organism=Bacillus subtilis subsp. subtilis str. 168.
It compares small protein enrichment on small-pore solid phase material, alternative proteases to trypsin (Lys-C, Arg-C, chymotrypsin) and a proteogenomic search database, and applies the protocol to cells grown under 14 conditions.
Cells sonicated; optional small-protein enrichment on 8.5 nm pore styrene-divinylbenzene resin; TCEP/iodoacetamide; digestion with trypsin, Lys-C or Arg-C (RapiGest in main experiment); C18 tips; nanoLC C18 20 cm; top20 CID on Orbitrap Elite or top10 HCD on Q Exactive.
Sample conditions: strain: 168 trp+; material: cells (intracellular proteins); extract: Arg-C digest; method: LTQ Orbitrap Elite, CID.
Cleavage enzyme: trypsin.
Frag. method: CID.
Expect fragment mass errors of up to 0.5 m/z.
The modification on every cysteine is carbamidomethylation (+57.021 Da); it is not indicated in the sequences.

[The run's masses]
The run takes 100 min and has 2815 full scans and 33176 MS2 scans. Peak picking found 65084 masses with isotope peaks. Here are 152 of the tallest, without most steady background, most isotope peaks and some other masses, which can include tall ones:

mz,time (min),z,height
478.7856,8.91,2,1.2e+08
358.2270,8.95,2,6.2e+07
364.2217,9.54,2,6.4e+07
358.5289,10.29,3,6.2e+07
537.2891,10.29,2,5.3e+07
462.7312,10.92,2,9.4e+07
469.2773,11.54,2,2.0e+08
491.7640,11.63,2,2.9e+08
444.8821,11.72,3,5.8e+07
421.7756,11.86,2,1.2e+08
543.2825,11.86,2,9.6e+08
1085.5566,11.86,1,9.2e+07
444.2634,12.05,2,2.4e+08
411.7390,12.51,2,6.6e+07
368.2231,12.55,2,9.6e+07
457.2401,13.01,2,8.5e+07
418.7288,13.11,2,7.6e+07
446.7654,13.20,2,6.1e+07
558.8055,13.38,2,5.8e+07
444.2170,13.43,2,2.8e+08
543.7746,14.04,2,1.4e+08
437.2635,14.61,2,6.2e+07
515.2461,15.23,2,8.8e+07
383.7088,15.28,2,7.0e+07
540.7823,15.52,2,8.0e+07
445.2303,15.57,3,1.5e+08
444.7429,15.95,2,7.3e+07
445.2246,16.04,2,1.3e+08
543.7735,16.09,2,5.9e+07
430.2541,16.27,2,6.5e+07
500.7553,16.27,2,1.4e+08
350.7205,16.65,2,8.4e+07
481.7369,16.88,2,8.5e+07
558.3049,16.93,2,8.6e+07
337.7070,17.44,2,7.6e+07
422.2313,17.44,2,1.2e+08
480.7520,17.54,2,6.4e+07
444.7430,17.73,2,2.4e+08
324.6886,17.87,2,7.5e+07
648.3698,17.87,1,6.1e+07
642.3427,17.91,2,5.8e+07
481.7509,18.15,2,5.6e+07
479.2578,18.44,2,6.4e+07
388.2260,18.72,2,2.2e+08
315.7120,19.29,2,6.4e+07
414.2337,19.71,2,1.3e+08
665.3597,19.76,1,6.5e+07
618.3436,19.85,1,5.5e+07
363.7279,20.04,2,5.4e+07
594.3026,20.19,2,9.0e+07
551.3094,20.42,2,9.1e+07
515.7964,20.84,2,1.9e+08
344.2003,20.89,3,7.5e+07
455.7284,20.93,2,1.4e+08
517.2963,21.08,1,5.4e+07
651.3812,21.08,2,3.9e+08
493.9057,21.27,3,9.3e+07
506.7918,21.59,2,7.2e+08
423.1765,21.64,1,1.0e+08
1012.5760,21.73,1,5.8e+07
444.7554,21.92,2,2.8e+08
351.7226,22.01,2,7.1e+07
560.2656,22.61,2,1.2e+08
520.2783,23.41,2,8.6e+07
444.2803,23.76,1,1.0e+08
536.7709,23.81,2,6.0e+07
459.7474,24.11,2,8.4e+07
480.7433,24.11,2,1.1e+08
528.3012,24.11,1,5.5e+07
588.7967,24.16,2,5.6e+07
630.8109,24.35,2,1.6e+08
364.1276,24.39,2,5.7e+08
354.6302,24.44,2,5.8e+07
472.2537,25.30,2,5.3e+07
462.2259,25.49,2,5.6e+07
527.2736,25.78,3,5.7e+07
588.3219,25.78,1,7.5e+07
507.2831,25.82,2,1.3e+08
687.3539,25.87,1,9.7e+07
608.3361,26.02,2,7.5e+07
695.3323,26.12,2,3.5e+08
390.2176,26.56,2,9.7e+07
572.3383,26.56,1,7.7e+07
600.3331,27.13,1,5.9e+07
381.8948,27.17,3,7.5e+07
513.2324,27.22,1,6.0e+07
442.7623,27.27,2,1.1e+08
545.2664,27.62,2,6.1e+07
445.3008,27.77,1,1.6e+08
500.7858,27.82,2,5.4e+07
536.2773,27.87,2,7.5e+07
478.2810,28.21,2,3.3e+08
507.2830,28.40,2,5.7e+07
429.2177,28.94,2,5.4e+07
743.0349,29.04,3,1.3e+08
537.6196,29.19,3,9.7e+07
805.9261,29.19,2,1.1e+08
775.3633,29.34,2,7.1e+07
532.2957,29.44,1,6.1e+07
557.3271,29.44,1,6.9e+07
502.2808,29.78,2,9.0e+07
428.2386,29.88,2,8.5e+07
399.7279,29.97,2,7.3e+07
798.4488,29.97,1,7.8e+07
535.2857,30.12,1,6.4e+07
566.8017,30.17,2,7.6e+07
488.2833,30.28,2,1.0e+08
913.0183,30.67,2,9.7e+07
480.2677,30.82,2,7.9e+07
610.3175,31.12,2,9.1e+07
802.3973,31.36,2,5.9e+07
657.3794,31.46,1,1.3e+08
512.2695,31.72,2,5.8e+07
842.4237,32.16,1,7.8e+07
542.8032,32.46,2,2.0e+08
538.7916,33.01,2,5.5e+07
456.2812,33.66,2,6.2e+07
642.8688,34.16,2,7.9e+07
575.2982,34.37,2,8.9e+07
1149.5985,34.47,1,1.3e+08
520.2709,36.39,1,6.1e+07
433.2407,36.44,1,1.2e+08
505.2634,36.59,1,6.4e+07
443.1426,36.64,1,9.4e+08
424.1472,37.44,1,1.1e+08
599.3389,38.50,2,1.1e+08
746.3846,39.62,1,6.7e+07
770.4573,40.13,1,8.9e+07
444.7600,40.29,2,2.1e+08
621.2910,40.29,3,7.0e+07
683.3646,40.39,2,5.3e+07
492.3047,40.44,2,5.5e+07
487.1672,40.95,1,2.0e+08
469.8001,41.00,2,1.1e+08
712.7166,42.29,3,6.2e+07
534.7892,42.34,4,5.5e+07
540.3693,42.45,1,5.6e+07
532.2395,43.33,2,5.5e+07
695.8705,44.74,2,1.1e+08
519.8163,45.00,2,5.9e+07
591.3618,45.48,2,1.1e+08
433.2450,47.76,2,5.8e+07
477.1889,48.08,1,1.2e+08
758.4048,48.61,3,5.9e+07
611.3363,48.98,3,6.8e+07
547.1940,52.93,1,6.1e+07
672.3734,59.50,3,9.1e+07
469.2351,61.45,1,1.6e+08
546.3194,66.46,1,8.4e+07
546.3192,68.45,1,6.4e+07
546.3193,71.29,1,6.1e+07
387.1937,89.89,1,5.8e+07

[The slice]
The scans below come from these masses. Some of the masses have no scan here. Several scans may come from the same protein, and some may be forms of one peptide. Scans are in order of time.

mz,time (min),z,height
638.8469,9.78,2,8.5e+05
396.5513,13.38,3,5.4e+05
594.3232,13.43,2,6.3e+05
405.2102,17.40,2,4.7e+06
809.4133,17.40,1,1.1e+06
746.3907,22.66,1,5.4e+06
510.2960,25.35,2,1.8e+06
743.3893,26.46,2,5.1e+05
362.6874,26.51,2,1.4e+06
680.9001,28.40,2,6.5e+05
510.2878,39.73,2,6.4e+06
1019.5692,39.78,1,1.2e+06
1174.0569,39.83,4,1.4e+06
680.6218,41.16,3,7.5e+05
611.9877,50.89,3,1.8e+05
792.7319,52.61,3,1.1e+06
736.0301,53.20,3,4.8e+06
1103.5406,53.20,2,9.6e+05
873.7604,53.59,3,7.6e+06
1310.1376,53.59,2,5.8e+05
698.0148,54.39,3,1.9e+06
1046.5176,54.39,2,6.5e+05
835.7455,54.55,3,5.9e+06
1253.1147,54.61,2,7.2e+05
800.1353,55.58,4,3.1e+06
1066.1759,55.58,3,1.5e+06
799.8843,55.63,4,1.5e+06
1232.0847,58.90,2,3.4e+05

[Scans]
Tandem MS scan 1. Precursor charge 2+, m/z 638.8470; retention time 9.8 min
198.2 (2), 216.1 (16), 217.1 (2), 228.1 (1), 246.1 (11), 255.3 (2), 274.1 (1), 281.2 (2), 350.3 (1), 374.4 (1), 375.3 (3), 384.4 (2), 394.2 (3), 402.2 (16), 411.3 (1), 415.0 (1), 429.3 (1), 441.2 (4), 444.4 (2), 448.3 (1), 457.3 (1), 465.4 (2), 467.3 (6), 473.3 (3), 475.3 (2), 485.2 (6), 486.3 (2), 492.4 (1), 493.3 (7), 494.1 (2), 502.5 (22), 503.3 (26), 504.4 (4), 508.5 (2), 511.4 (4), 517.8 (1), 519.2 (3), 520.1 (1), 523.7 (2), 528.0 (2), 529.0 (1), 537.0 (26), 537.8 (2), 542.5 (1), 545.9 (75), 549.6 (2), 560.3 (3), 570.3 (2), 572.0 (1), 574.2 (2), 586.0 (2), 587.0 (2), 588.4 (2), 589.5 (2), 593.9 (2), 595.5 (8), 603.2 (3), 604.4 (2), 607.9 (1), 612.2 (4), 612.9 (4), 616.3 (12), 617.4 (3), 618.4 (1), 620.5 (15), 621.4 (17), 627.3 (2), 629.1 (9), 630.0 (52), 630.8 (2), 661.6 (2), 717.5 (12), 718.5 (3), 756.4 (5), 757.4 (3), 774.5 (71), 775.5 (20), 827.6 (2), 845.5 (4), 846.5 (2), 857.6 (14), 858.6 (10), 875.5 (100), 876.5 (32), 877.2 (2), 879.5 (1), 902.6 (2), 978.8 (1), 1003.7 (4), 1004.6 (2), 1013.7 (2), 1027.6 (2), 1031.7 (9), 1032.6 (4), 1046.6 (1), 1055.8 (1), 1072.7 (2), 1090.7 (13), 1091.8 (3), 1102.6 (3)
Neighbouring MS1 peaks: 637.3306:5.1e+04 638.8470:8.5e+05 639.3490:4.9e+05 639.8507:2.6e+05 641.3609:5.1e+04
Ranking:
  SVSKTGTLQEAR (firm, 99%)
Source protein: Small ribosomal subunit protein bS21 (rpsU, P21478)
Peak annotations: 246.1: y2 or a3 | 375.3: y3 | 402.2: b4 | 502.5: y9++ | 503.3: y4 or b5 | 537.0: y10-H2O++ | 545.9: y10++ | 560.3: b6 | 595.5: y11++ | 616.3: y5 | 617.4: y5 iso1 | 630.0: precursor-H2O++ | 717.5: y6 | 718.5: y6 iso1 | 774.5: y7 | 775.5: y7 iso1 | 857.6: y8-H2O | 858.6: y8-H2O iso1 | 875.5: y8 | 876.5: y8 iso1 | 1031.7: b10 | 1032.6: b10 iso1 | 1090.7: y10 | 1091.8: y10 iso1 | 1102.6: b11

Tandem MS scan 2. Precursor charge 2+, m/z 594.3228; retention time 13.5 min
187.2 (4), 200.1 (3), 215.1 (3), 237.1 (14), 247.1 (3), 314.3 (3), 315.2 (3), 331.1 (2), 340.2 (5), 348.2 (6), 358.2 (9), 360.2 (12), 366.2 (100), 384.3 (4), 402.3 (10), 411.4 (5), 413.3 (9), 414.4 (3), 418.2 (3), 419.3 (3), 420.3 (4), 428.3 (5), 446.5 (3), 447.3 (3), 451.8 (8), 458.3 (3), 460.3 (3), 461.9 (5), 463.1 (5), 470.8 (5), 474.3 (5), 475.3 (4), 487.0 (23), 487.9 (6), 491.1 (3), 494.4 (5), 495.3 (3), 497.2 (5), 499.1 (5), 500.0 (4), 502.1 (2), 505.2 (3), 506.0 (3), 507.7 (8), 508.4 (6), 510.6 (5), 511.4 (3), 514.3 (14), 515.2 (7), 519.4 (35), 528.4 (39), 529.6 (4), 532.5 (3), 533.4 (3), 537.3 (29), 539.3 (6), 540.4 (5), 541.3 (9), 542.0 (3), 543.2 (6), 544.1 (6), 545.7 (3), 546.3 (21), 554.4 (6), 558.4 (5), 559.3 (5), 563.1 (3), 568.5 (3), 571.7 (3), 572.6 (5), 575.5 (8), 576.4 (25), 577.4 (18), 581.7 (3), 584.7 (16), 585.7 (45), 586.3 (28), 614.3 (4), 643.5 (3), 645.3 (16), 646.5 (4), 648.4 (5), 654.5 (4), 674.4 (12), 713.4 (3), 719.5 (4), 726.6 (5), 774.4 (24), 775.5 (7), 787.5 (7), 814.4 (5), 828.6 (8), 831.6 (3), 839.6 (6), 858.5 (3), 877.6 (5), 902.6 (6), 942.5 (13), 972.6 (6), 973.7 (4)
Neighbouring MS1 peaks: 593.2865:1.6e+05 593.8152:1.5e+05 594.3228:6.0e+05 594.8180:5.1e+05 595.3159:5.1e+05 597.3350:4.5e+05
Ranking:
  TLAKEVADQGR (firm, 98%)
Source protein: RQC P-site tRNA stabilizing factor (rqcP, P37557)
Peak annotations: 187.2: a2 | 360.2: y3 | 475.3: y4 | 546.3: y5 | 585.7: precursor-H2O++ | 645.3: y6 | 646.5: y6 iso1 | 713.4: b7 | 774.4: y7 | 775.5: y7 iso1 | 828.6: b8

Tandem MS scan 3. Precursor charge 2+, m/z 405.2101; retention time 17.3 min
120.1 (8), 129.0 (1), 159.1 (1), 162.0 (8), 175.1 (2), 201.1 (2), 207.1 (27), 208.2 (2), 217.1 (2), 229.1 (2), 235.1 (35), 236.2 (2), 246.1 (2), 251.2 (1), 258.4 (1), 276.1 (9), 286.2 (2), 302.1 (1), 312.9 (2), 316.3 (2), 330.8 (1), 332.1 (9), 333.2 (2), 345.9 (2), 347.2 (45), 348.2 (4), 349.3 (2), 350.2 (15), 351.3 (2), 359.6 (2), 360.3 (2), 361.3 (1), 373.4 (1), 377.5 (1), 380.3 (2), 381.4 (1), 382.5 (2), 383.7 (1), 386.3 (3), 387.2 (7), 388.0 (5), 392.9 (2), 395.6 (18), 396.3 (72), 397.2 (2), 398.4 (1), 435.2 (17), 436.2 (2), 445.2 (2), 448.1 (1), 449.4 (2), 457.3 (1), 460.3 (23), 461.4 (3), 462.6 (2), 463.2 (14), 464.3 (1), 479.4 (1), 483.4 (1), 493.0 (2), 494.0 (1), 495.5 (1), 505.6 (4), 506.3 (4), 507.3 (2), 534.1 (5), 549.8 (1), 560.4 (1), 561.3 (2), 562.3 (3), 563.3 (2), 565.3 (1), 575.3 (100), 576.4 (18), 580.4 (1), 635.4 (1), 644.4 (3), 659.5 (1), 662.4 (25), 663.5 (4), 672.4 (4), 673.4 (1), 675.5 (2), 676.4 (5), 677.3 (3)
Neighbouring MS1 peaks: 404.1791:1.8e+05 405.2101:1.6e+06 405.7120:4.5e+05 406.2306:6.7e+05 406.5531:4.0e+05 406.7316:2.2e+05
Ranking:
  FSDIATR (firm, 99%)
Source protein: Large ribosomal subunit protein bL17 (rplQ, P20277)
Peak annotations: 207.1: a2 | 235.1: b2 | 276.1: y2 | 332.1: b3-H2O | 347.2: y3 | 350.2: b3 | 351.3: b3 iso1 | 396.3: precursor-H2O++ | 435.2: a4 | 460.3: y4 | 461.4: y4 iso1 | 463.2: b4 | 464.3: b4 iso1 | 506.3: a5 | 575.3: y5 | 576.4: y5 iso1 | 644.4: y6-H2O | 662.4: y6 | 663.5: y6 iso1

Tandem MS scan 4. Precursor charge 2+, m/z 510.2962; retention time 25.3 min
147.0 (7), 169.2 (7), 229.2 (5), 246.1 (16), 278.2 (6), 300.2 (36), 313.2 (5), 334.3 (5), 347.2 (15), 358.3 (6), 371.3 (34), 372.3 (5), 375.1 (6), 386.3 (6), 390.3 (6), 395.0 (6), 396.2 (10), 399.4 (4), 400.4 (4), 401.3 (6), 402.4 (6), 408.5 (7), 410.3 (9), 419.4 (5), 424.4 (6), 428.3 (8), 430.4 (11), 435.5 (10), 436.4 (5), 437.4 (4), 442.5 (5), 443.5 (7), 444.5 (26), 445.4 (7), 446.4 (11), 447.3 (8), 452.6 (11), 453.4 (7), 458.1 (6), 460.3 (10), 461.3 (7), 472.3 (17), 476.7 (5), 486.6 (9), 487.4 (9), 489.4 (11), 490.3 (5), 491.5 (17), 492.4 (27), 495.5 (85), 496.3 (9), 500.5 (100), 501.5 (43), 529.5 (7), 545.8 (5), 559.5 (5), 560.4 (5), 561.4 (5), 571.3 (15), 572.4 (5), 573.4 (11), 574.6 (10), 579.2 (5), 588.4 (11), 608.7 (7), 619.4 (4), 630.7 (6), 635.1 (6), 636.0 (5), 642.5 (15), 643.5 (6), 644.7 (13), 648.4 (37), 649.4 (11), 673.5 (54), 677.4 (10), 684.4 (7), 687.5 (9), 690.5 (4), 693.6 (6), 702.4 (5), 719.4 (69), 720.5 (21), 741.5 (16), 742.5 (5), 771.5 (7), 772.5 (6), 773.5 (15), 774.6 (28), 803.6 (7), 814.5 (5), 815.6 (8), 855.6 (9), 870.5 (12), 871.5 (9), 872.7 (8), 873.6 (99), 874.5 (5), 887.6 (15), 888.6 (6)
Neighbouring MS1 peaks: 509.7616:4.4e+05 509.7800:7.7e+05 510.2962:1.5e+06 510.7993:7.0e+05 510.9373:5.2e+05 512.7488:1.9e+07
Ranking:
  FGQKLVTVQ (firm, 99%)
Source protein: RQC P-site tRNA stabilizing factor (rqcP, P37557)
Peak annotations: 229.2: y2-NH3 | 246.1: y2 | 347.2: y3 | 446.4: y4 | 559.5: y5 | 673.5: b6 | 687.5: y6 | 774.6: b7 | 815.6: y7 | 855.6: b8-H2O or y8-NH3 | 873.6: b8 | 874.5: b8 iso1

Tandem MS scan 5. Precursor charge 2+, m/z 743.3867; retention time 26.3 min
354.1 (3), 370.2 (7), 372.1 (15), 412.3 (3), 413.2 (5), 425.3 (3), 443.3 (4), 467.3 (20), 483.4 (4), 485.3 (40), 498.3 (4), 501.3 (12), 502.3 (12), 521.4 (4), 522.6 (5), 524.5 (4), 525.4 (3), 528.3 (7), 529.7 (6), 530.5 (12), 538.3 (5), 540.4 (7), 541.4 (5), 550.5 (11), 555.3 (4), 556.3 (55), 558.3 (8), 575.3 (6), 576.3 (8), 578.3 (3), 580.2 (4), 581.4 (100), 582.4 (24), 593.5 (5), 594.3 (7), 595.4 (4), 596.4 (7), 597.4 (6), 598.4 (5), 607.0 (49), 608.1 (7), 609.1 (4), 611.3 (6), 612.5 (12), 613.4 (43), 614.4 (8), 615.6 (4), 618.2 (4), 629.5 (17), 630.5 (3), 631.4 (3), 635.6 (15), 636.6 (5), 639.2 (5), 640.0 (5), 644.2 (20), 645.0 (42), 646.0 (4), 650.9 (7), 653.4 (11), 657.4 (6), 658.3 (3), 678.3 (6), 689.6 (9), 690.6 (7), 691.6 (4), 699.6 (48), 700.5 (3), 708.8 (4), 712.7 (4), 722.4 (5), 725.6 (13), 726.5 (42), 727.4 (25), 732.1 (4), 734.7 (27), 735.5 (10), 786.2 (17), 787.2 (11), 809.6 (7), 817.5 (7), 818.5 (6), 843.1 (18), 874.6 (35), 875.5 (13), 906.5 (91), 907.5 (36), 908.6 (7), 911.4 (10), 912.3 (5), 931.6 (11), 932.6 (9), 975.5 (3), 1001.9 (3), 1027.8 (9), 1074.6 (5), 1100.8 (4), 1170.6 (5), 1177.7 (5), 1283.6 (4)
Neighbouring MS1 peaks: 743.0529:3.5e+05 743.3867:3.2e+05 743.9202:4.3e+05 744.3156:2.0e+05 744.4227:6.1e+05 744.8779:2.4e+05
Ranking: no peptide assigned

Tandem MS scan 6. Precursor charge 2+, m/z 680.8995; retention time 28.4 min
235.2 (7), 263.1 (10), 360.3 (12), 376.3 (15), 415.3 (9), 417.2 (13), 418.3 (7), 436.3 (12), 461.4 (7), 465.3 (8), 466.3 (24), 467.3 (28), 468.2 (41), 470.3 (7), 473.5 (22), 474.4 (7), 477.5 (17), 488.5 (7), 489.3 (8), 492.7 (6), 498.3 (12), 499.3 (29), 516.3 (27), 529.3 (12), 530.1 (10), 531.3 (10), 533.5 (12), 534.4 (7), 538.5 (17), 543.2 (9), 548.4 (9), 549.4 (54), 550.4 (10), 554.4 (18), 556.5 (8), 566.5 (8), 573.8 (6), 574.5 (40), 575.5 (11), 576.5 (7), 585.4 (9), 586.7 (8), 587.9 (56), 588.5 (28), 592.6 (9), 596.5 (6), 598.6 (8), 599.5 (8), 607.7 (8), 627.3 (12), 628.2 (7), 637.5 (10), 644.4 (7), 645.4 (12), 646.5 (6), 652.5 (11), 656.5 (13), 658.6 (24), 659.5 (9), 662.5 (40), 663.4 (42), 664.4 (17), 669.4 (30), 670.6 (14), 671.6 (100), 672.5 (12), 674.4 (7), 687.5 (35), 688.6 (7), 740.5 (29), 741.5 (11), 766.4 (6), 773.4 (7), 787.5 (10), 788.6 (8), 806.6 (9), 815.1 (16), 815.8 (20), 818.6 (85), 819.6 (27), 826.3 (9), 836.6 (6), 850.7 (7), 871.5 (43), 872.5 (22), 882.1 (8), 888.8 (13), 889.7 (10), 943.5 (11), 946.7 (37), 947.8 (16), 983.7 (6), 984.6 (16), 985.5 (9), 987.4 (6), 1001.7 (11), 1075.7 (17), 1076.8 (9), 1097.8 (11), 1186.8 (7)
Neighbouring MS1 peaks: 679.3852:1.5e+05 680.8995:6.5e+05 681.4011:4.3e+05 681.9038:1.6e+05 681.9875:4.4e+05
Ranking:
  SVVEKMITLGKR (firm, 99%)
Source protein: Large ribosomal subunit protein bL17 (rplQ, P20277)
Peak annotations: 360.3: y3 | 415.3: b4 | 473.5: y4 | 474.4: y4 iso1 | 538.5: y9++ | 556.5: y5-H2O | 574.5: y5 | 575.5: y5 iso1 | 587.9: y10++ | 637.5: y11++ | 656.5: b6-H2O | 671.6: precursor-H2O++ | 674.4: b6 | 687.5: y6 | 688.6: y6 iso1 | 787.5: b7 | 818.6: y7 | 819.6: y7 iso1 | 871.5: b8-NH3 | 872.5: b8-NH3 iso1 | 946.7: y8 | 947.8: y8 iso1 | 983.7: b9-H2O | 984.6: b9-NH3 | 985.5: b9-NH3 iso1 | 1001.7: b9 | 1075.7: y9 | 1076.8: y9 iso1 | 1186.8: b11

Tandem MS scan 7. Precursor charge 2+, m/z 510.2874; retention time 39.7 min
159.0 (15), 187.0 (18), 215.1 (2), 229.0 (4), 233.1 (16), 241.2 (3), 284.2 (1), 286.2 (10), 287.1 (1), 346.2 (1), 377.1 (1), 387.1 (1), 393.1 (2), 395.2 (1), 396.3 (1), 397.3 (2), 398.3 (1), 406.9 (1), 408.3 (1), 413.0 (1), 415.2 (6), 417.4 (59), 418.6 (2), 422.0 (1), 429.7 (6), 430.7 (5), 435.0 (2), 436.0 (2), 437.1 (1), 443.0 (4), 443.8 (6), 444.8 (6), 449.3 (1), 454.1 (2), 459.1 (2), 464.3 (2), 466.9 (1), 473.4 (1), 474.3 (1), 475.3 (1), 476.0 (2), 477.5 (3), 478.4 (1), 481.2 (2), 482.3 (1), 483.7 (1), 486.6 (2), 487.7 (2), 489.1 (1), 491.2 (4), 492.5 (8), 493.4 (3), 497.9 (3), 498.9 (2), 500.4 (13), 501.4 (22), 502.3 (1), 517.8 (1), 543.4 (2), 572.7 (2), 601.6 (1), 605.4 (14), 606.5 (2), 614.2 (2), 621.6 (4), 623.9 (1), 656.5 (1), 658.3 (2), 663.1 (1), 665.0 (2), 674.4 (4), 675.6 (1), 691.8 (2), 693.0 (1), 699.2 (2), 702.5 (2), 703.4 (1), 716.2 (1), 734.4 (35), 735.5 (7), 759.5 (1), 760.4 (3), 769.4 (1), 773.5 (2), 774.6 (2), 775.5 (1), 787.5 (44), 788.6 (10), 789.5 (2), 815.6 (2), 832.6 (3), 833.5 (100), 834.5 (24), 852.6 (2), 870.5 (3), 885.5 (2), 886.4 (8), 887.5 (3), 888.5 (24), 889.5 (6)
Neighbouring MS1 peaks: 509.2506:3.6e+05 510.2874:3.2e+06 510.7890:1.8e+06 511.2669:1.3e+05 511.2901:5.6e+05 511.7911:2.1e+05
Against scan 6, the neutral mass is about 341.22 Da lighter. The peaks in common include that scan's b4, b6 and b7. Shifted by that mass, divided by the ion's charge: that scan's y5 to 233.1 (y2 here), y8 to 605.4 (y5 here), y9 to 734.4 (y6 here), y10++ to 417.4 (y7++ here).
Ranking:
  SVVEKMITL (good, 90%)
Source protein: Large ribosomal subunit protein bL17 (rplQ, P20277)
Peak annotations: 159.0: a2 | 187.0: b2 | 233.1: y2 | 286.2: b3 | 415.2: b4 | 417.4: y7++ | 501.4: precursor-H2O++ | 543.4: b5 | 605.4: y5 | 606.5: y5 iso1 | 674.4: b6 | 734.4: y6 | 735.5: y6 iso1 | 787.5: b7 | 788.6: b7 iso1 | 833.5: y7 | 834.5: y7 iso1 | 870.5: b8-H2O | 888.5: b8 | 889.5: b8 iso1

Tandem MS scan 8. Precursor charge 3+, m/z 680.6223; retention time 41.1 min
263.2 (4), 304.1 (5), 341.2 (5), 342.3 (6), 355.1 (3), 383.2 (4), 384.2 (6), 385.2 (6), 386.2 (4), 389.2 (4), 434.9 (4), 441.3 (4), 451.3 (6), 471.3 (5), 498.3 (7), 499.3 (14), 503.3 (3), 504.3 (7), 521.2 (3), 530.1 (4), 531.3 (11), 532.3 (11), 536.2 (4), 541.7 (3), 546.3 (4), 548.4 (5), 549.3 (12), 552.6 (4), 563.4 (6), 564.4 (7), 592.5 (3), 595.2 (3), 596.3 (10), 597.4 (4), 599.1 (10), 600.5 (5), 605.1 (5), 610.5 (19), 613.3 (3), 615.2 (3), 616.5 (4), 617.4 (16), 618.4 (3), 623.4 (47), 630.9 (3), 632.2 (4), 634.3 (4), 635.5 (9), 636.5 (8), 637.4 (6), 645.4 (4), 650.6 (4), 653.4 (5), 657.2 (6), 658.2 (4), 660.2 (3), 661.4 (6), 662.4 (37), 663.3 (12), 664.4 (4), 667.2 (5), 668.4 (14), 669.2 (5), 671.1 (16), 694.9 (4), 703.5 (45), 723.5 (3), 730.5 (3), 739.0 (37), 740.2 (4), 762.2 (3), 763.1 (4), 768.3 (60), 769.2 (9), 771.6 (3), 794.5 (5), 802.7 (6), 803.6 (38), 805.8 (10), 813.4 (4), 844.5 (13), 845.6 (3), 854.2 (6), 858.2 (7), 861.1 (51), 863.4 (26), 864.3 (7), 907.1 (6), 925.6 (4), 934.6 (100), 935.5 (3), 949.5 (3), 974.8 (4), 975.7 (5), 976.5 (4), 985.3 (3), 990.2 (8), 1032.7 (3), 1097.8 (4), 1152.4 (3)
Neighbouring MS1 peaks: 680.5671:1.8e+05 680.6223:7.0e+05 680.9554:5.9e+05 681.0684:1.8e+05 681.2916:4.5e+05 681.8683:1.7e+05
Ranking:
  ATFDEAWDQYESEVHGR (firm, 99%)
Source protein: UPF0346 protein YozE (yozE, O31864)
Peak annotations: 564.4: b5 | 610.5: y10++ | 617.4: b6-H2O or y15-H2O+++ | 623.4: y15+++ | 635.5: b6 | 703.5: y11++ | 739.0: y12++ | 803.6: y13++ | 813.4: y7 | 861.1: y14++ | 934.6: y15++

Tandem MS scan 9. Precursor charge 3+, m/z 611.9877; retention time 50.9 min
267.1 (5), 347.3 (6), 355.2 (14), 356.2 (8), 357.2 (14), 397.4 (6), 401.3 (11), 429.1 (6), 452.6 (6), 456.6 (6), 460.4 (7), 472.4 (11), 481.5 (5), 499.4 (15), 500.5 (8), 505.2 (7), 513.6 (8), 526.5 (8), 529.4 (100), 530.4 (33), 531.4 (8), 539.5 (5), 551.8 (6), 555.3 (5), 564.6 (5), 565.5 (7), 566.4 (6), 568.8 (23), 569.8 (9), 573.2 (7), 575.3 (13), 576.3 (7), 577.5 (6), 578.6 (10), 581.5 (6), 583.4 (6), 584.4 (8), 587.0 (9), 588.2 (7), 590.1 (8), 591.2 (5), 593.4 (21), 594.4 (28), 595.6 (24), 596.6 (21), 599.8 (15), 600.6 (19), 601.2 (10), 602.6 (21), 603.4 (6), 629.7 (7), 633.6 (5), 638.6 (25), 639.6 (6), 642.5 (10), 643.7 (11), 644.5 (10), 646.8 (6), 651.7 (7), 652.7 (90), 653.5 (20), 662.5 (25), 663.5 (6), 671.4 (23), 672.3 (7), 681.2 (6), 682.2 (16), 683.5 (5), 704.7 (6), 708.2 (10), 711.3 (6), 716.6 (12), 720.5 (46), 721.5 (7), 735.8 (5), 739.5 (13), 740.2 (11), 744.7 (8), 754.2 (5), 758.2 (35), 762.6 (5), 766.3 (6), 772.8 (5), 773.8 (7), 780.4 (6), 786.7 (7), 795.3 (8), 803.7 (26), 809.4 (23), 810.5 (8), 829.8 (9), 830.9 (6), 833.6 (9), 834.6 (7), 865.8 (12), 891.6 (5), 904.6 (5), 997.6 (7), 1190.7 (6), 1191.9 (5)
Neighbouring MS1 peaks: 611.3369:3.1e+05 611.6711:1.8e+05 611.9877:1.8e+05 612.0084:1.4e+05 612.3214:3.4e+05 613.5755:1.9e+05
Relative to scan 3, the neutral mass is about 1024.54 Da heavier. The peaks in common include scan 3's y3, y4, y5 and y6.
Ranking:
  NNQDALQKLFSDIATR (firm, 99%)
Source protein: Large ribosomal subunit protein bL17 (rplQ, P20277)
Peak annotations: 347.3: y3 | 357.2: b3 | 460.4: y4 | 472.4: b4 | 513.6: b9++ | 575.3: y5 | 587.0: b10++ | 662.5: y6 | 663.5: y6 iso1 | 682.2: y12++ | 739.5: y13++ | 766.3: b7-H2O | 803.7: y14++ | 809.4: y7 | 810.5: y7 iso1

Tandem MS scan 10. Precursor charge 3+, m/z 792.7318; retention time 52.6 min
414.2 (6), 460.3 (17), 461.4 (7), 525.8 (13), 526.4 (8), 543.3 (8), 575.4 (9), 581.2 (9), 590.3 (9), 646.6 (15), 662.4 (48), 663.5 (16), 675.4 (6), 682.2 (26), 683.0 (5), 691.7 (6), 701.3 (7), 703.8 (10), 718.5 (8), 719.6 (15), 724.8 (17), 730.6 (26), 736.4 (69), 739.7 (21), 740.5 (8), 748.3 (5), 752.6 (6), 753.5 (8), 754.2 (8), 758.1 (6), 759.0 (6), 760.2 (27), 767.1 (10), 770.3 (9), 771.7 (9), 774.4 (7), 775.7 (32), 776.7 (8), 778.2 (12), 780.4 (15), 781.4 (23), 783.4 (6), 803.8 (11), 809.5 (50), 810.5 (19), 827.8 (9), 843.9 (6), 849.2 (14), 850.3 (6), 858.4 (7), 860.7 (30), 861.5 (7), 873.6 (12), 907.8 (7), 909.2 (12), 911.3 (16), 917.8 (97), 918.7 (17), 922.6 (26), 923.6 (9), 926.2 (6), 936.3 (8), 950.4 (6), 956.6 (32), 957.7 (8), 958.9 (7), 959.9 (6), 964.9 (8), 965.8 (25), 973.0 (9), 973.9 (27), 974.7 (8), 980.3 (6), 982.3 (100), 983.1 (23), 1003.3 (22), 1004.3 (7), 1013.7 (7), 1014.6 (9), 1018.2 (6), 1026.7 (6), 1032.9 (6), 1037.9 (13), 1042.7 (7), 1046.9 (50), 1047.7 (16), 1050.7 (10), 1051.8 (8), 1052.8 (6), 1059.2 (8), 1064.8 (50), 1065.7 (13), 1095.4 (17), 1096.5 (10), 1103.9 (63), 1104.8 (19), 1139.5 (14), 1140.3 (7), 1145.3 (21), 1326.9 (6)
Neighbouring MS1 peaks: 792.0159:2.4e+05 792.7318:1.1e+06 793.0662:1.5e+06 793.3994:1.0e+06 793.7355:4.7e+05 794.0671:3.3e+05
Relative to scan 9, this peptide measures about 542.23 Da heavier. Shared peaks include that scan's y4, y5, y6, y7, y12++, y13++ and y14++. Moved by the same mass: that scan's b4 to 1014.6 (b9 here).
Ranking:
  VANEENNQDALQKLFSDIATR (firm, 99%)
Source protein: Large ribosomal subunit protein bL17 (rplQ, P20277)
Peak annotations: 414.2: b4 | 460.3: y4 | 461.4: y4 iso1 | 575.4: y5 | 646.6: y11++ | 662.4: y6 | 663.5: y6 iso1 | 682.2: y12++ | 736.4: y19+++ | 739.7: y13++ | 775.7: b14-H2O++ | 803.8: y14++ | 809.5: y7 | 810.5: y7 iso1 | 849.2: b15-H2O++ | 860.7: y15++ | 917.8: y16++ | 922.6: y8 | 923.6: y8 iso1 | 982.3: y17++ | 1014.6: b9 | 1046.9: y18++ | 1050.7: y9 | 1103.9: y19++ | 1139.5: y20++ | 1326.9: b12

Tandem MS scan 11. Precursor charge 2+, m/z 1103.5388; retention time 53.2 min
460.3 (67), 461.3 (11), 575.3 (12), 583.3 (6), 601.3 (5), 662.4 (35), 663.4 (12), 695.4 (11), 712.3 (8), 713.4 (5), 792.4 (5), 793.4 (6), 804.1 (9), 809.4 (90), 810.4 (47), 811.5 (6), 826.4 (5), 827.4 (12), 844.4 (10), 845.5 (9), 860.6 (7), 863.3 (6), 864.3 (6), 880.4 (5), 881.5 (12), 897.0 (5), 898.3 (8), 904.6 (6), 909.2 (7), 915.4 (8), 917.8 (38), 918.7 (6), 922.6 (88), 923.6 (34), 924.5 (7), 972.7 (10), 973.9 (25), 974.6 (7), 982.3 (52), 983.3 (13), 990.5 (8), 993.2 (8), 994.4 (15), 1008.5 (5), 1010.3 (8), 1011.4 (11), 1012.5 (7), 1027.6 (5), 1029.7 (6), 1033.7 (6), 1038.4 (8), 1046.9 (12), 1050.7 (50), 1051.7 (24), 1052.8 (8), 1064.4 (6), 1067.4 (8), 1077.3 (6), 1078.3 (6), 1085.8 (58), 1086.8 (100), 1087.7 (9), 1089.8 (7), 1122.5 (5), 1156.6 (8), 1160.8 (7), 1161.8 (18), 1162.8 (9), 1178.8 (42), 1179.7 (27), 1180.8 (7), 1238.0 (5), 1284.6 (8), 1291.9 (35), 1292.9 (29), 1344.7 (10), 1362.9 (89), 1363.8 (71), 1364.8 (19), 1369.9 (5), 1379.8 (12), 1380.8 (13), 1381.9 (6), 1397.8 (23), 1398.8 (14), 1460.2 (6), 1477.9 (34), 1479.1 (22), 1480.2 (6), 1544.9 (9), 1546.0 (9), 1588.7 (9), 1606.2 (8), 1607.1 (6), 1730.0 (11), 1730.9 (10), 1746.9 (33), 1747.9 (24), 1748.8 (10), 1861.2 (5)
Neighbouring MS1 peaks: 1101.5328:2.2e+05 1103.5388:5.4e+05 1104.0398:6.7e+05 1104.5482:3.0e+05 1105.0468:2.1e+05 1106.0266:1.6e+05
Against scan 10, this peptide measures about 170.11 Da lighter. Recurring here: scan 10's y6, y7, y8, y9, y15++, y16++, y17++ and y18++. Shifted by that mass: scan 10's b9 to 844.4 (b7 here), b12 to 1156.6 (b10 here).
Ranking:
  NEENNQDALQKLFSDIATR (firm, 99%)
Source protein: Large ribosomal subunit protein bL17 (rplQ, P20277)
Peak annotations: 460.3: y4 | 461.3: y4 iso1 | 575.3: y5 | 583.3: b5-H2O | 601.3: b5 | 662.4: y6 | 663.4: y6 iso1 | 712.3: b6-NH3 | 792.4: y7-NH3 | 809.4: y7 | 810.4: y7 iso1 | 826.4: b7-H2O | 827.4: b7-NH3 | 844.4: b7 | 860.6: y15++ | 898.3: b8-NH3 | 904.6: y8-H2O | 915.4: b8 | 917.8: y16++ | 922.6: y8 | 923.6: y8 iso1 | 982.3: y17++ | 1011.4: b9-NH3 | 1012.5: b9-NH3 iso1 | 1033.7: y9-NH3 | 1046.9: y18++ | 1050.7: y9 | 1051.7: y9 iso1 | 1156.6: b10 | 1160.8: y10-H2O | 1161.8: y10-NH3 | 1162.8: y10-NH3 iso1 | 1178.8: y10 | 1179.7: y10 iso1 | 1284.6: b11 | 1291.9: y11 | 1292.9: y11 iso1 | 1362.9: y12 | 1363.8: y12 iso1 | 1379.8: b12-H2O | 1380.8: b12-NH3 | 1381.9: b12-NH3 iso1 | 1397.8: b12 | 1398.8: b12 iso1 | 1477.9: y13 | 1479.1: y13 iso1 | 1544.9: b13 | 1546.0: b13 iso1 | 1730.0: b15-NH3 | 1730.9: b15-NH3 iso1 | 1746.9: b15 | 1747.9: b15 iso1

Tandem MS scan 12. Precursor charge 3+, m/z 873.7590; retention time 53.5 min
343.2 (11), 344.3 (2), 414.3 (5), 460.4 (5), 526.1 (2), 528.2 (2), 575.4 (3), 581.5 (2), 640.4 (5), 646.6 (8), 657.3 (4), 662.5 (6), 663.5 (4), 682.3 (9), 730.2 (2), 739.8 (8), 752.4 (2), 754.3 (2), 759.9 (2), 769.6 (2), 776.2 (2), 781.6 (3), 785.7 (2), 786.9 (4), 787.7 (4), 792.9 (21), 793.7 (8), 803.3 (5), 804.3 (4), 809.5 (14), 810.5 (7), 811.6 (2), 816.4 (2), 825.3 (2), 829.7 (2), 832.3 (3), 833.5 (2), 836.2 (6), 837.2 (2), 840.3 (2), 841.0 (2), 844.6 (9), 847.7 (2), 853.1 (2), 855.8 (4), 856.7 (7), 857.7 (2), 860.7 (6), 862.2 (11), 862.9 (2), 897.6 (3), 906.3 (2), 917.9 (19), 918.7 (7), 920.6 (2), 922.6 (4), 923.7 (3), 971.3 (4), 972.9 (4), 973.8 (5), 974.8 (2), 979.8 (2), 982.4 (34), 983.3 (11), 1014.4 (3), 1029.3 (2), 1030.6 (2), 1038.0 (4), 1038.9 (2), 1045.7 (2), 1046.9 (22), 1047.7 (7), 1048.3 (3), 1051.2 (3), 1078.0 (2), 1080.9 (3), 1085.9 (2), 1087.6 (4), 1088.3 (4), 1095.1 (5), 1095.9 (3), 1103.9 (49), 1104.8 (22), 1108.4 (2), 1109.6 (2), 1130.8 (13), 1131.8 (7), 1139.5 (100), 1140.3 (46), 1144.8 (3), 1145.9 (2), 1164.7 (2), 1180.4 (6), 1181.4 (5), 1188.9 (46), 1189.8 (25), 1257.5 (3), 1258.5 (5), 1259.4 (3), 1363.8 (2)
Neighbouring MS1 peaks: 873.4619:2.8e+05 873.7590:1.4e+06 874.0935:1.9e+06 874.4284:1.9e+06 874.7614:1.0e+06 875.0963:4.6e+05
Relative to scan 10, this peptide measures about 243.08 Da heavier. The peaks in common include scan 10's y11++, y12++, y13++, y16++, y17++, y18++, y19++ and y20++. Moved by the same mass: that scan's b4 to 657.3 (b6 here), b9 to 1257.5 (b11 here).
Ranking:
  NEVANEENNQDALQKLFSDIATR (firm, 99%)
Source protein: Large ribosomal subunit protein bL17 (rplQ, P20277)
Peak annotations: 343.2: b3 | 414.3: b4 | 460.4: y4 | 528.2: b5 | 575.4: y5 | 646.6: y11++ | 657.3: b6 | 662.5: y6 | 682.3: y12++ | 739.8: y13++ | 792.9: y21+++ | 809.5: y7 | 810.5: y7 iso1 | 917.9: y16++ | 922.6: y8 | 982.4: y17++ | 1014.4: b9 | 1046.9: y18++ | 1103.9: y19++ | 1139.5: y20++ | 1188.9: y21++ | 1257.5: b11

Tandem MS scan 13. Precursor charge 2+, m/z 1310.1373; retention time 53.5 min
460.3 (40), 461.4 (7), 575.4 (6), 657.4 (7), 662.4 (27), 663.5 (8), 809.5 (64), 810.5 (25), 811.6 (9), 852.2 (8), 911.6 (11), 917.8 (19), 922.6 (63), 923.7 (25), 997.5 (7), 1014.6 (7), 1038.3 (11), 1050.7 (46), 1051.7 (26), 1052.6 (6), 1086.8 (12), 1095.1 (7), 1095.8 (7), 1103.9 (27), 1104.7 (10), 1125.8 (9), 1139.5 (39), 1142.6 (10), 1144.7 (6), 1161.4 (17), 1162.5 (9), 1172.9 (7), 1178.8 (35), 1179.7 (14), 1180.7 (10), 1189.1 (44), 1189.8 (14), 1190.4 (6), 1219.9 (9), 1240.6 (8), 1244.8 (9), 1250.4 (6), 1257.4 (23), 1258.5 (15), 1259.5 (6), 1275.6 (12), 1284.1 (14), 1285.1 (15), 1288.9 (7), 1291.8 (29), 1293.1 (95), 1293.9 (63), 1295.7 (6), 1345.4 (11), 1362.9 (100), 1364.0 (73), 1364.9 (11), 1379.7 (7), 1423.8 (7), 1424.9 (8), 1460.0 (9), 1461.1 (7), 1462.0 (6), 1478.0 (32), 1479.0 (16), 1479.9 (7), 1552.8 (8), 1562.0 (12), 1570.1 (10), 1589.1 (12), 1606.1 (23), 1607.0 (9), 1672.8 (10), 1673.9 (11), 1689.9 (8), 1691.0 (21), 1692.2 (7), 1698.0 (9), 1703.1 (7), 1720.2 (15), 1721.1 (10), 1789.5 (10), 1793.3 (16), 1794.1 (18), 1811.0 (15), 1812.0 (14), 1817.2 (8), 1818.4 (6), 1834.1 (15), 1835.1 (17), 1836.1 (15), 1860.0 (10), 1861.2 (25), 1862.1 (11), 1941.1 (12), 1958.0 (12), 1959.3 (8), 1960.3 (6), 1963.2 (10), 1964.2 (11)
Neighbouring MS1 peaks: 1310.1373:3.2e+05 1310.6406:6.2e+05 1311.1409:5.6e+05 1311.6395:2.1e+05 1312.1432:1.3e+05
Same neutral mass as scan 12, at another charge and at about the same time. Shared peaks include that scan's y4, y5, y6, y7, y8, y16++, y20++ and y21++.
Ranking:
  NEVANEENNQDALQKLFSDIATR (firm, 99%)
Source protein: Large ribosomal subunit protein bL17 (rplQ, P20277)
Peak annotations: 460.3: y4 | 461.4: y4 iso1 | 575.4: y5 | 657.4: b6 | 662.4: y6 | 663.5: y6 iso1 | 809.5: y7 | 810.5: y7 iso1 | 917.8: y16++ | 922.6: y8 | 923.7: y8 iso1 | 997.5: b9-NH3 | 1014.6: b9 | 1050.7: y9 | 1051.7: y9 iso1 | 1139.5: y20++ | 1142.6: b10 | 1178.8: y10 | 1179.7: y10 iso1 | 1189.1: y21++ | 1240.6: b11-NH3 | 1291.8: y11 | 1362.9: y12 | 1364.0: y12 iso1 | 1423.8: b13-H2O | 1478.0: y13 | 1479.0: y13 iso1 | 1552.8: b14-NH3 | 1606.1: y14 | 1607.0: y14 iso1 | 1811.0: b16 | 1812.0: b16 iso1 | 1834.1: y16 | 1835.1: y16 iso1 | 1958.0: b17 | 1963.2: y17 | 1964.2: y17 iso1

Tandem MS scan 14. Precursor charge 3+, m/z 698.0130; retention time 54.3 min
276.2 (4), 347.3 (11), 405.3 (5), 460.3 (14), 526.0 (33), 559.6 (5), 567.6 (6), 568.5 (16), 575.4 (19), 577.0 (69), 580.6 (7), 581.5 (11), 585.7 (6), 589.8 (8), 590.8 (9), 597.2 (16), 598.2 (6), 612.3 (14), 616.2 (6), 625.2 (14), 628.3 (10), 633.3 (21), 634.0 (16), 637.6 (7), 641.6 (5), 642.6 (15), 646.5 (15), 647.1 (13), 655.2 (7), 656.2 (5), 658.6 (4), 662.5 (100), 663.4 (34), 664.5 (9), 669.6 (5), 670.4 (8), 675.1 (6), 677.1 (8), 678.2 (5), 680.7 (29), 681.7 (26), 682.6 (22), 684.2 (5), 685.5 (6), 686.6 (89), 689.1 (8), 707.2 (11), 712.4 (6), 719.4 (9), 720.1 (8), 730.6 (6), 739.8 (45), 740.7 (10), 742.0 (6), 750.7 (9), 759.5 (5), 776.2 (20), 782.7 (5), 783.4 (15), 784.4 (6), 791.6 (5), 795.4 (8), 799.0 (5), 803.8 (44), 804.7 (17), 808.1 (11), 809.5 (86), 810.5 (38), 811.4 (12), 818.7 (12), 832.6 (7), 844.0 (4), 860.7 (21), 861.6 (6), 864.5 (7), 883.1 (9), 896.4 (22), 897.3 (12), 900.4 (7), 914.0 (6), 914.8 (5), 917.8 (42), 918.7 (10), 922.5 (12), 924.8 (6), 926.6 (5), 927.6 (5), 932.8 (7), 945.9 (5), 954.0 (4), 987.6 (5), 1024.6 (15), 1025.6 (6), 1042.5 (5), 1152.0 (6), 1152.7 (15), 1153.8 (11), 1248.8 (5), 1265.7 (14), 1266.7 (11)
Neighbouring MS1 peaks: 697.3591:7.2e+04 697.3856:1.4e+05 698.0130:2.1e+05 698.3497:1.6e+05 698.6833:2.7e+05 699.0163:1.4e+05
Relative to scan 11, the neutral mass is about 114.05 Da lighter. Shared peaks include that scan's y4, y5, y6, y7, y8, y15++ and y16++. Shifted by that mass: scan 11's b10 to 1042.5 (b9 here).
Ranking:
  EENNQDALQKLFSDIATR (firm, 99%)
Source protein: Large ribosomal subunit protein bL17 (rplQ, P20277)
Peak annotations: 276.2: y2 | 347.3: y3 | 460.3: y4 | 526.0: y9++ | 575.4: y5 | 577.0: b10-H2O++ | 589.8: y10++ | 612.3: y16+++ | 642.6: b11++ | 646.5: y11++ | 662.5: y6 | 663.4: y6 iso1 | 707.2: b12-H2O++ | 712.4: b6-H2O | 739.8: y13++ | 750.7: b13-H2O++ | 759.5: b13++ | 783.4: b7-H2O | 791.6: y7-H2O | 803.8: y14++ | 808.1: b14-H2O++ | 809.5: y7 | 810.5: y7 iso1 | 860.7: y15++ | 917.8: y16++ | 922.5: y8 | 1042.5: b9 | 1265.7: b11-H2O | 1266.7: b11-H2O iso1

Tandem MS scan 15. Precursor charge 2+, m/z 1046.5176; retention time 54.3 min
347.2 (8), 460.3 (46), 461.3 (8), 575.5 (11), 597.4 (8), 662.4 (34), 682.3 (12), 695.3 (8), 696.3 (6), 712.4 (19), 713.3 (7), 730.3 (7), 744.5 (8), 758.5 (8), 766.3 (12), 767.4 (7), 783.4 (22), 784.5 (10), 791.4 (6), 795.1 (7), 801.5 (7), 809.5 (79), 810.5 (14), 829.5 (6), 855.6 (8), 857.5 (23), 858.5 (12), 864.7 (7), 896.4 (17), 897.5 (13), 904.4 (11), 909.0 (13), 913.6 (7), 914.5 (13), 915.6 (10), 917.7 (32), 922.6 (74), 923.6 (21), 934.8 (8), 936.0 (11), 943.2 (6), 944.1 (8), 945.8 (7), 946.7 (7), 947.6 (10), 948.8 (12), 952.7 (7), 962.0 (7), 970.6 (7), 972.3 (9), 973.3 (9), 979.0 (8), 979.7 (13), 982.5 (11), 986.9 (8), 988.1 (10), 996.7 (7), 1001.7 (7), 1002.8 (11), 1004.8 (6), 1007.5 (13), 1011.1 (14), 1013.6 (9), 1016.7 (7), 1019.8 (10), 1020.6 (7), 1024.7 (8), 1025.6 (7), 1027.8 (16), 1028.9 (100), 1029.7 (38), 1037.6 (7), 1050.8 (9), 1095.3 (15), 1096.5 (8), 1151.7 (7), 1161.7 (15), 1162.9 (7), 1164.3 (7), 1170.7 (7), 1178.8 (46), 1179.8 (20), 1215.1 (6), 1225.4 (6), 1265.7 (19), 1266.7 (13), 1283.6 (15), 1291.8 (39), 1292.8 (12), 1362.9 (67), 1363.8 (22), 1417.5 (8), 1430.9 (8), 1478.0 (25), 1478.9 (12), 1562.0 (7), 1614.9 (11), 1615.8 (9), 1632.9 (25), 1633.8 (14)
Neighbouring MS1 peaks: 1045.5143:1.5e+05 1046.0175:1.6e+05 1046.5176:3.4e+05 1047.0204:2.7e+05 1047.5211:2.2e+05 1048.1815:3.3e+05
Same neutral mass as scan 14, at another charge and at about the same time. Recurring here: scan 14's y3, y4, y5, y6, y7, y8 and y16++.
Ranking:
  EENNQDALQKLFSDIATR (firm, 99%)
Source protein: Large ribosomal subunit protein bL17 (rplQ, P20277)
Peak annotations: 347.2: y3 | 460.3: y4 | 461.3: y4 iso1 | 575.5: y5 | 597.4: b5-H2O | 662.4: y6 | 712.4: b6-H2O | 730.3: b6 | 783.4: b7-H2O | 784.5: b7-H2O iso1 | 791.4: y7-H2O | 809.5: y7 | 810.5: y7 iso1 | 896.4: b8-H2O | 914.5: b8 | 917.7: y16++ | 922.6: y8 | 923.6: y8 iso1 | 1037.6: precursor-H2O++ | 1050.8: y9 | 1161.7: y10-NH3 | 1162.9: y10-NH3 iso1 | 1170.7: b10 | 1178.8: y10 | 1179.8: y10 iso1 | 1265.7: b11-H2O | 1266.7: b11-H2O iso1 | 1283.6: b11 | 1291.8: y11 | 1292.8: y11 iso1 | 1362.9: y12 | 1363.8: y12 iso1 | 1430.9: b12 | 1478.0: y13 | 1478.9: y13 iso1 | 1614.9: b14-H2O | 1632.9: b14 | 1633.8: b14 iso1

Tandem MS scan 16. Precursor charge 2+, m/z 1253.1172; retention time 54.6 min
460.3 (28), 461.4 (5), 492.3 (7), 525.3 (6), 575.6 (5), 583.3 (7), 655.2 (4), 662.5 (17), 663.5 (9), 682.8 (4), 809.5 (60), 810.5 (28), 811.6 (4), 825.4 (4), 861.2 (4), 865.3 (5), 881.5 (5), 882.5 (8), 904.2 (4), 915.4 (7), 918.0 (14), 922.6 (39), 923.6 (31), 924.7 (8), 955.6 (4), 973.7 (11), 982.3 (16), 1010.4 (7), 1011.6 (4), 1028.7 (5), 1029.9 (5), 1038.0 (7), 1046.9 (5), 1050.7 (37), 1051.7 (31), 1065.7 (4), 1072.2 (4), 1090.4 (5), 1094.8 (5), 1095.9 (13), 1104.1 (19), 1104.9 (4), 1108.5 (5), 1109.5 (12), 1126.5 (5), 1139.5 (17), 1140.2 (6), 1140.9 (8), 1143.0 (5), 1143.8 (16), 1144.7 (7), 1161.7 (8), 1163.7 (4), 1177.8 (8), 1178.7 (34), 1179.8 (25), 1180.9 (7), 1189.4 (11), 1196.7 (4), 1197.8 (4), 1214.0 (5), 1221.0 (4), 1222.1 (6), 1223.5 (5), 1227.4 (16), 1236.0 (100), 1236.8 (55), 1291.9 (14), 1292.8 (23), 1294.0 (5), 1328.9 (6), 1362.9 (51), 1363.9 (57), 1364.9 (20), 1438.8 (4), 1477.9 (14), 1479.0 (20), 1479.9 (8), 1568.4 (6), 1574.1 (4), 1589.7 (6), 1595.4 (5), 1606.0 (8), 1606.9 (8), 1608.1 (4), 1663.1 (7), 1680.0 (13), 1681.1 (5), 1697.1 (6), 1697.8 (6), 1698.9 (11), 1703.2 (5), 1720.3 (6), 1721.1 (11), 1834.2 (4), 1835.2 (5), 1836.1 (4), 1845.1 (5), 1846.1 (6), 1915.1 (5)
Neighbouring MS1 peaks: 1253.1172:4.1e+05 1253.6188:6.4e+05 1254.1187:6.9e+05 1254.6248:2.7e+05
Compared with scan 12, the neutral mass is about 114.04 Da lighter. The peaks in common include scan 12's y4, y6, y7, y8, y17++ and y20++.
Ranking:
  EVANEENNQDALQKLFSDIATR (firm, 99%)
Source protein: Large ribosomal subunit protein bL17 (rplQ, P20277)
Peak annotations: 460.3: y4 | 461.4: y4 iso1 | 525.3: b5-H2O | 662.5: y6 | 663.5: y6 iso1 | 809.5: y7 | 810.5: y7 iso1 | 882.5: b8-H2O | 922.6: y8 | 982.3: y17++ | 1010.4: b9-H2O | 1050.7: y9 | 1126.5: b10-NH3 | 1139.5: y20++ | 1161.7: y10-NH3 | 1178.7: y10 | 1179.8: y10 iso1 | 1196.7: b11-H2O | 1291.9: y11 | 1362.9: y12 | 1438.8: b13-NH3 | 1477.9: y13 | 1606.0: y14 | 1606.9: y14 iso1

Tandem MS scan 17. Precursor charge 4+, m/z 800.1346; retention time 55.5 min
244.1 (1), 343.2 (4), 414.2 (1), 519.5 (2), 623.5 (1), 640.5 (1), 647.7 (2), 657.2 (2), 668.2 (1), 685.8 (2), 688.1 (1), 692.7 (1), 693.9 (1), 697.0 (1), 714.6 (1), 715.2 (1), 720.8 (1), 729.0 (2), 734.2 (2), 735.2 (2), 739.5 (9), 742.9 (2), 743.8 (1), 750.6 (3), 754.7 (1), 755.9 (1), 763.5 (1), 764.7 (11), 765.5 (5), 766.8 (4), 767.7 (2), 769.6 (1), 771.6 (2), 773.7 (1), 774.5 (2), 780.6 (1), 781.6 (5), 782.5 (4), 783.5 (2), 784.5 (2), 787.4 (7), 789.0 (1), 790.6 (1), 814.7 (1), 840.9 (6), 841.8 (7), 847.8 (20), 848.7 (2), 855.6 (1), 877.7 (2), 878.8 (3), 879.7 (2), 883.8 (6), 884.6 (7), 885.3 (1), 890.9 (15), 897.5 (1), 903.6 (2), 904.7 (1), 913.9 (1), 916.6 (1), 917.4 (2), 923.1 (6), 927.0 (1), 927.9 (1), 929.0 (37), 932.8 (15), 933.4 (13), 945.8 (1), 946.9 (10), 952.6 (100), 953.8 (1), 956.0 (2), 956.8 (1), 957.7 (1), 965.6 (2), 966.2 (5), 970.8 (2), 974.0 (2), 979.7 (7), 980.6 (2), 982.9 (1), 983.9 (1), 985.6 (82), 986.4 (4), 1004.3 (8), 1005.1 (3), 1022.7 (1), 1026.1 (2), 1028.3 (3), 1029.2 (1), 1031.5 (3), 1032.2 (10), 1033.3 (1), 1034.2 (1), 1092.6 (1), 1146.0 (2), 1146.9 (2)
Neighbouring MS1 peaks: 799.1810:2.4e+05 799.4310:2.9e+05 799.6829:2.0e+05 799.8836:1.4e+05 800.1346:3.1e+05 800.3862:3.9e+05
Ranking:
  NEVANEENNQDALQKLFSDIATRYEER with an M+1 precursor (fair, 75%)
  NEVANEENNQDALQ(deam)KLFSDIATRYEER (speculative, 10%)
  none of these (speculative, 15%)
Source protein: Large ribosomal subunit protein bL17 (rplQ, P20277), if the peptide is right
Peak annotations for the leading candidate: 343.2: b3 | 750.6: y12++ | 847.8: y21+++ | 878.8: y14++ | 890.9: y22+++ | 952.6: y24+++ | 985.6: y25+++ | 986.4: a9

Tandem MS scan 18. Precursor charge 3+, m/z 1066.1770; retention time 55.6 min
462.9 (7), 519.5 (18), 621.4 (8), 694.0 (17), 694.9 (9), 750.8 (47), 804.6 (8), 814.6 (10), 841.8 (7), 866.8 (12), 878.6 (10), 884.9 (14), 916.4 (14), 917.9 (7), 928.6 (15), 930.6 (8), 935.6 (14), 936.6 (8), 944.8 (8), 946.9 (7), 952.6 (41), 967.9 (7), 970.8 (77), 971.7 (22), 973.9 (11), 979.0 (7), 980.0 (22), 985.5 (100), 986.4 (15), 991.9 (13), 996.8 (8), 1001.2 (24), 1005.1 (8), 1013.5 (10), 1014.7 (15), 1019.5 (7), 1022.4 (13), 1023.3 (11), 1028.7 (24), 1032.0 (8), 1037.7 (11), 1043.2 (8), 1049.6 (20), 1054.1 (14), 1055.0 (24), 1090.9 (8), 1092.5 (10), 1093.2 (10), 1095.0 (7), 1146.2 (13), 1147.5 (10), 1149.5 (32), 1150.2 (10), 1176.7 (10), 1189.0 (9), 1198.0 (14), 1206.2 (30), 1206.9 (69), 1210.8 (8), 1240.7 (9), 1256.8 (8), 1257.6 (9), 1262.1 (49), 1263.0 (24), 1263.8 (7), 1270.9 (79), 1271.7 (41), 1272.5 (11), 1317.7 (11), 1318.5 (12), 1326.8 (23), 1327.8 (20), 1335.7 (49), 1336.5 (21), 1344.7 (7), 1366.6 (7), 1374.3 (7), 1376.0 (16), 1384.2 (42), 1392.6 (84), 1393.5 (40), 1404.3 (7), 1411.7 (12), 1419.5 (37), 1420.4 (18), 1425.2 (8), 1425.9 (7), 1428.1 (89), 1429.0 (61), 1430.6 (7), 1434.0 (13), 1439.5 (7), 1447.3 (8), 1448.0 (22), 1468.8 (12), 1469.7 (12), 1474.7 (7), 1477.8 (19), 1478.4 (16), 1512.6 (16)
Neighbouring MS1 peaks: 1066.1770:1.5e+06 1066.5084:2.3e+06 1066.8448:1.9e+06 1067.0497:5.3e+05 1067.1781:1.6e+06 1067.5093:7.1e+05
Against scan 13, the neutral mass is about 577.25 Da heavier. Moved by the same mass, divided by the ion's charge: scan 13's y4 to 1037.7 (y8 here), y16++ to 1206.2 (y20++ here), y20++ to 1428.1 (y24++ here).
Ranking:
  NEVANEENNQDALQKLFSDIATRYEER (firm, 99%)
Source protein: Large ribosomal subunit protein bL17 (rplQ, P20277)
Peak annotations: 462.9: y7++ | 519.5: y8++ | 694.0: y11++ | 804.6: y20+++ | 814.6: y13++ | 878.6: y14++ | 928.6: y23+++ | 970.8: y16++ | 985.5: y25+++ | 1037.7: y8 | 1092.5: y18++ | 1149.5: y19++ | 1206.2: y20++ | 1257.6: b11 | 1270.9: y21++ | 1392.6: y23++ | 1428.1: y24++ | 1447.3: b25++

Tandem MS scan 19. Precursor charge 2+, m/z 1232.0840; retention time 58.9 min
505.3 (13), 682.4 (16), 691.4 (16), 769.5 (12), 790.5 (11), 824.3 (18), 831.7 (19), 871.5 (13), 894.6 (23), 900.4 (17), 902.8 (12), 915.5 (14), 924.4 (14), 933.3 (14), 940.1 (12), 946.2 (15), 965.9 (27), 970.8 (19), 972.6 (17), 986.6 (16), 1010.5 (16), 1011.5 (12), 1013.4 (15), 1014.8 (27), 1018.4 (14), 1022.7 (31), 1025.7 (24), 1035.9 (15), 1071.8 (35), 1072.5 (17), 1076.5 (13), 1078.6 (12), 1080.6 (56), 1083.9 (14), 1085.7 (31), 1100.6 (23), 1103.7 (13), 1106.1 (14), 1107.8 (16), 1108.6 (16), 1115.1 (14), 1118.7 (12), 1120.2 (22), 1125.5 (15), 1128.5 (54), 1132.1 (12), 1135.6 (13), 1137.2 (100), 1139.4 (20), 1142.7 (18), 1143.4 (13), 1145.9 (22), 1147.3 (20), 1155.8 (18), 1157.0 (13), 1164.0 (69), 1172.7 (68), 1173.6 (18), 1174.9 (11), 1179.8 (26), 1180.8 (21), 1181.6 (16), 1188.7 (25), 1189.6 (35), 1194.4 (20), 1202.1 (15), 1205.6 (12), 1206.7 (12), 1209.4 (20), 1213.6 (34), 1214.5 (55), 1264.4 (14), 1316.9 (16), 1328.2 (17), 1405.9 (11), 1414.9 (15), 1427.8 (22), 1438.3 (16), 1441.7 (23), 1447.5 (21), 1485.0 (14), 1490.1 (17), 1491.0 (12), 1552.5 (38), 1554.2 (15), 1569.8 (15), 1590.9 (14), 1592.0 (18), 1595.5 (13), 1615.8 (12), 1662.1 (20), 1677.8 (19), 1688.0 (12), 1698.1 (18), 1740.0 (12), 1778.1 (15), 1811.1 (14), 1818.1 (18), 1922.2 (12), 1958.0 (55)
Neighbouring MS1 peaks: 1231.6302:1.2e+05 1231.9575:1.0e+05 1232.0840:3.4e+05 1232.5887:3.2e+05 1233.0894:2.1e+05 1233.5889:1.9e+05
Relative to scan 13, this peptide measures about 156.11 Da lighter. Shared peaks include scan 13's b10, b16 and b17. Shifted by that mass: scan 13's y9 to 894.6 (y8 here), y10 to 1022.7 (y9 here), y11 to 1135.6 (y10 here), y16 to 1677.8 (y15 here).
Ranking:
  NEVANEENNQDALQKLFSDIAT (firm, 99%)
Source protein: Large ribosomal subunit protein bL17 (rplQ, P20277)
Peak annotations: 894.6: y8 | 900.4: b8 | 1022.7: y9 | 1025.7: y18++ | 1080.6: b19++ | 1118.7: y10-NH3 | 1125.5: b10-NH3 | 1135.6: y10 | 1137.2: b20++ | 1142.7: b10 | 1172.7: b21++ | 1188.7: y11-H2O | 1441.7: b13 | 1569.8: b14 | 1677.8: y15 | 1811.1: b16 | 1958.0: b17

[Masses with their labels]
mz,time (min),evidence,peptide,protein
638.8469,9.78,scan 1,SVSKTGTLQEAR,rpsU
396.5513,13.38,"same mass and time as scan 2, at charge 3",TLAKEVADQGR,rqcP
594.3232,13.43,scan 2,TLAKEVADQGR,rqcP
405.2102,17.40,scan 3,FSDIATR,rplQ
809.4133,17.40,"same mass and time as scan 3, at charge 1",FSDIATR,rplQ
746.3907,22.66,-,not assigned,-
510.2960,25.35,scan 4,FGQKLVTVQ,rqcP
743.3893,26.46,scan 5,not assigned,-
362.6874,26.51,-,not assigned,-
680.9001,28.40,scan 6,SVVEKMITLGKR,rplQ
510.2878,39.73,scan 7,SVVEKMITL,rplQ
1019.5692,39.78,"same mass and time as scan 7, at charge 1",SVVEKMITL,rplQ
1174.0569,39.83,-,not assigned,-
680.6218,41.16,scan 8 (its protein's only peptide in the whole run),ATFDEAWDQYESEVHGR,yozE (rests on one peptide)
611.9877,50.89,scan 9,NNQDALQKLFSDIATR,rplQ
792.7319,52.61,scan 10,VANEENNQDALQKLFSDIATR,rplQ
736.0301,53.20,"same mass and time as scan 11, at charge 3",NEENNQDALQKLFSDIATR,rplQ
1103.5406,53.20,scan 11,NEENNQDALQKLFSDIATR,rplQ
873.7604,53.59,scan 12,NEVANEENNQDALQKLFSDIATR,rplQ
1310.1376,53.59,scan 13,NEVANEENNQDALQKLFSDIATR,rplQ
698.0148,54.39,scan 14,EENNQDALQKLFSDIATR,rplQ
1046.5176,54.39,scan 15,EENNQDALQKLFSDIATR,rplQ
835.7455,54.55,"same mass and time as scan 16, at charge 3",EVANEENNQDALQKLFSDIATR,rplQ
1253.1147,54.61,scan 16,EVANEENNQDALQKLFSDIATR,rplQ
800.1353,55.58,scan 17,NEVANEENNQDALQKLFSDIATRYEER with an M+1 precursor (uncertain),"rplQ, if the peptide is right"
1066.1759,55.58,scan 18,NEVANEENNQDALQKLFSDIATRYEER,rplQ
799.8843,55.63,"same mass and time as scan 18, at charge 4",NEVANEENNQDALQKLFSDIATRYEER,rplQ
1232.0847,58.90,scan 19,NEVANEENNQDALQKLFSDIAT,rplQ

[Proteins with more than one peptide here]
- Scans 2 and 4: 2 peptides of RQC P-site tRNA stabilizing factor (rqcP, P37557). These scans cover residues 17-27 and 51-59 of its 86 residues.
- Scans 3, 6, 7, 9, 10, 11, 12, 13, 14, 15, 16, 18 and 19: 11 peptides of Large ribosomal subunit protein bL17 (rplQ, P20277). These scans cover residues 42-53 and 68-94 of its 120 residues. Scan 17 may belong here too.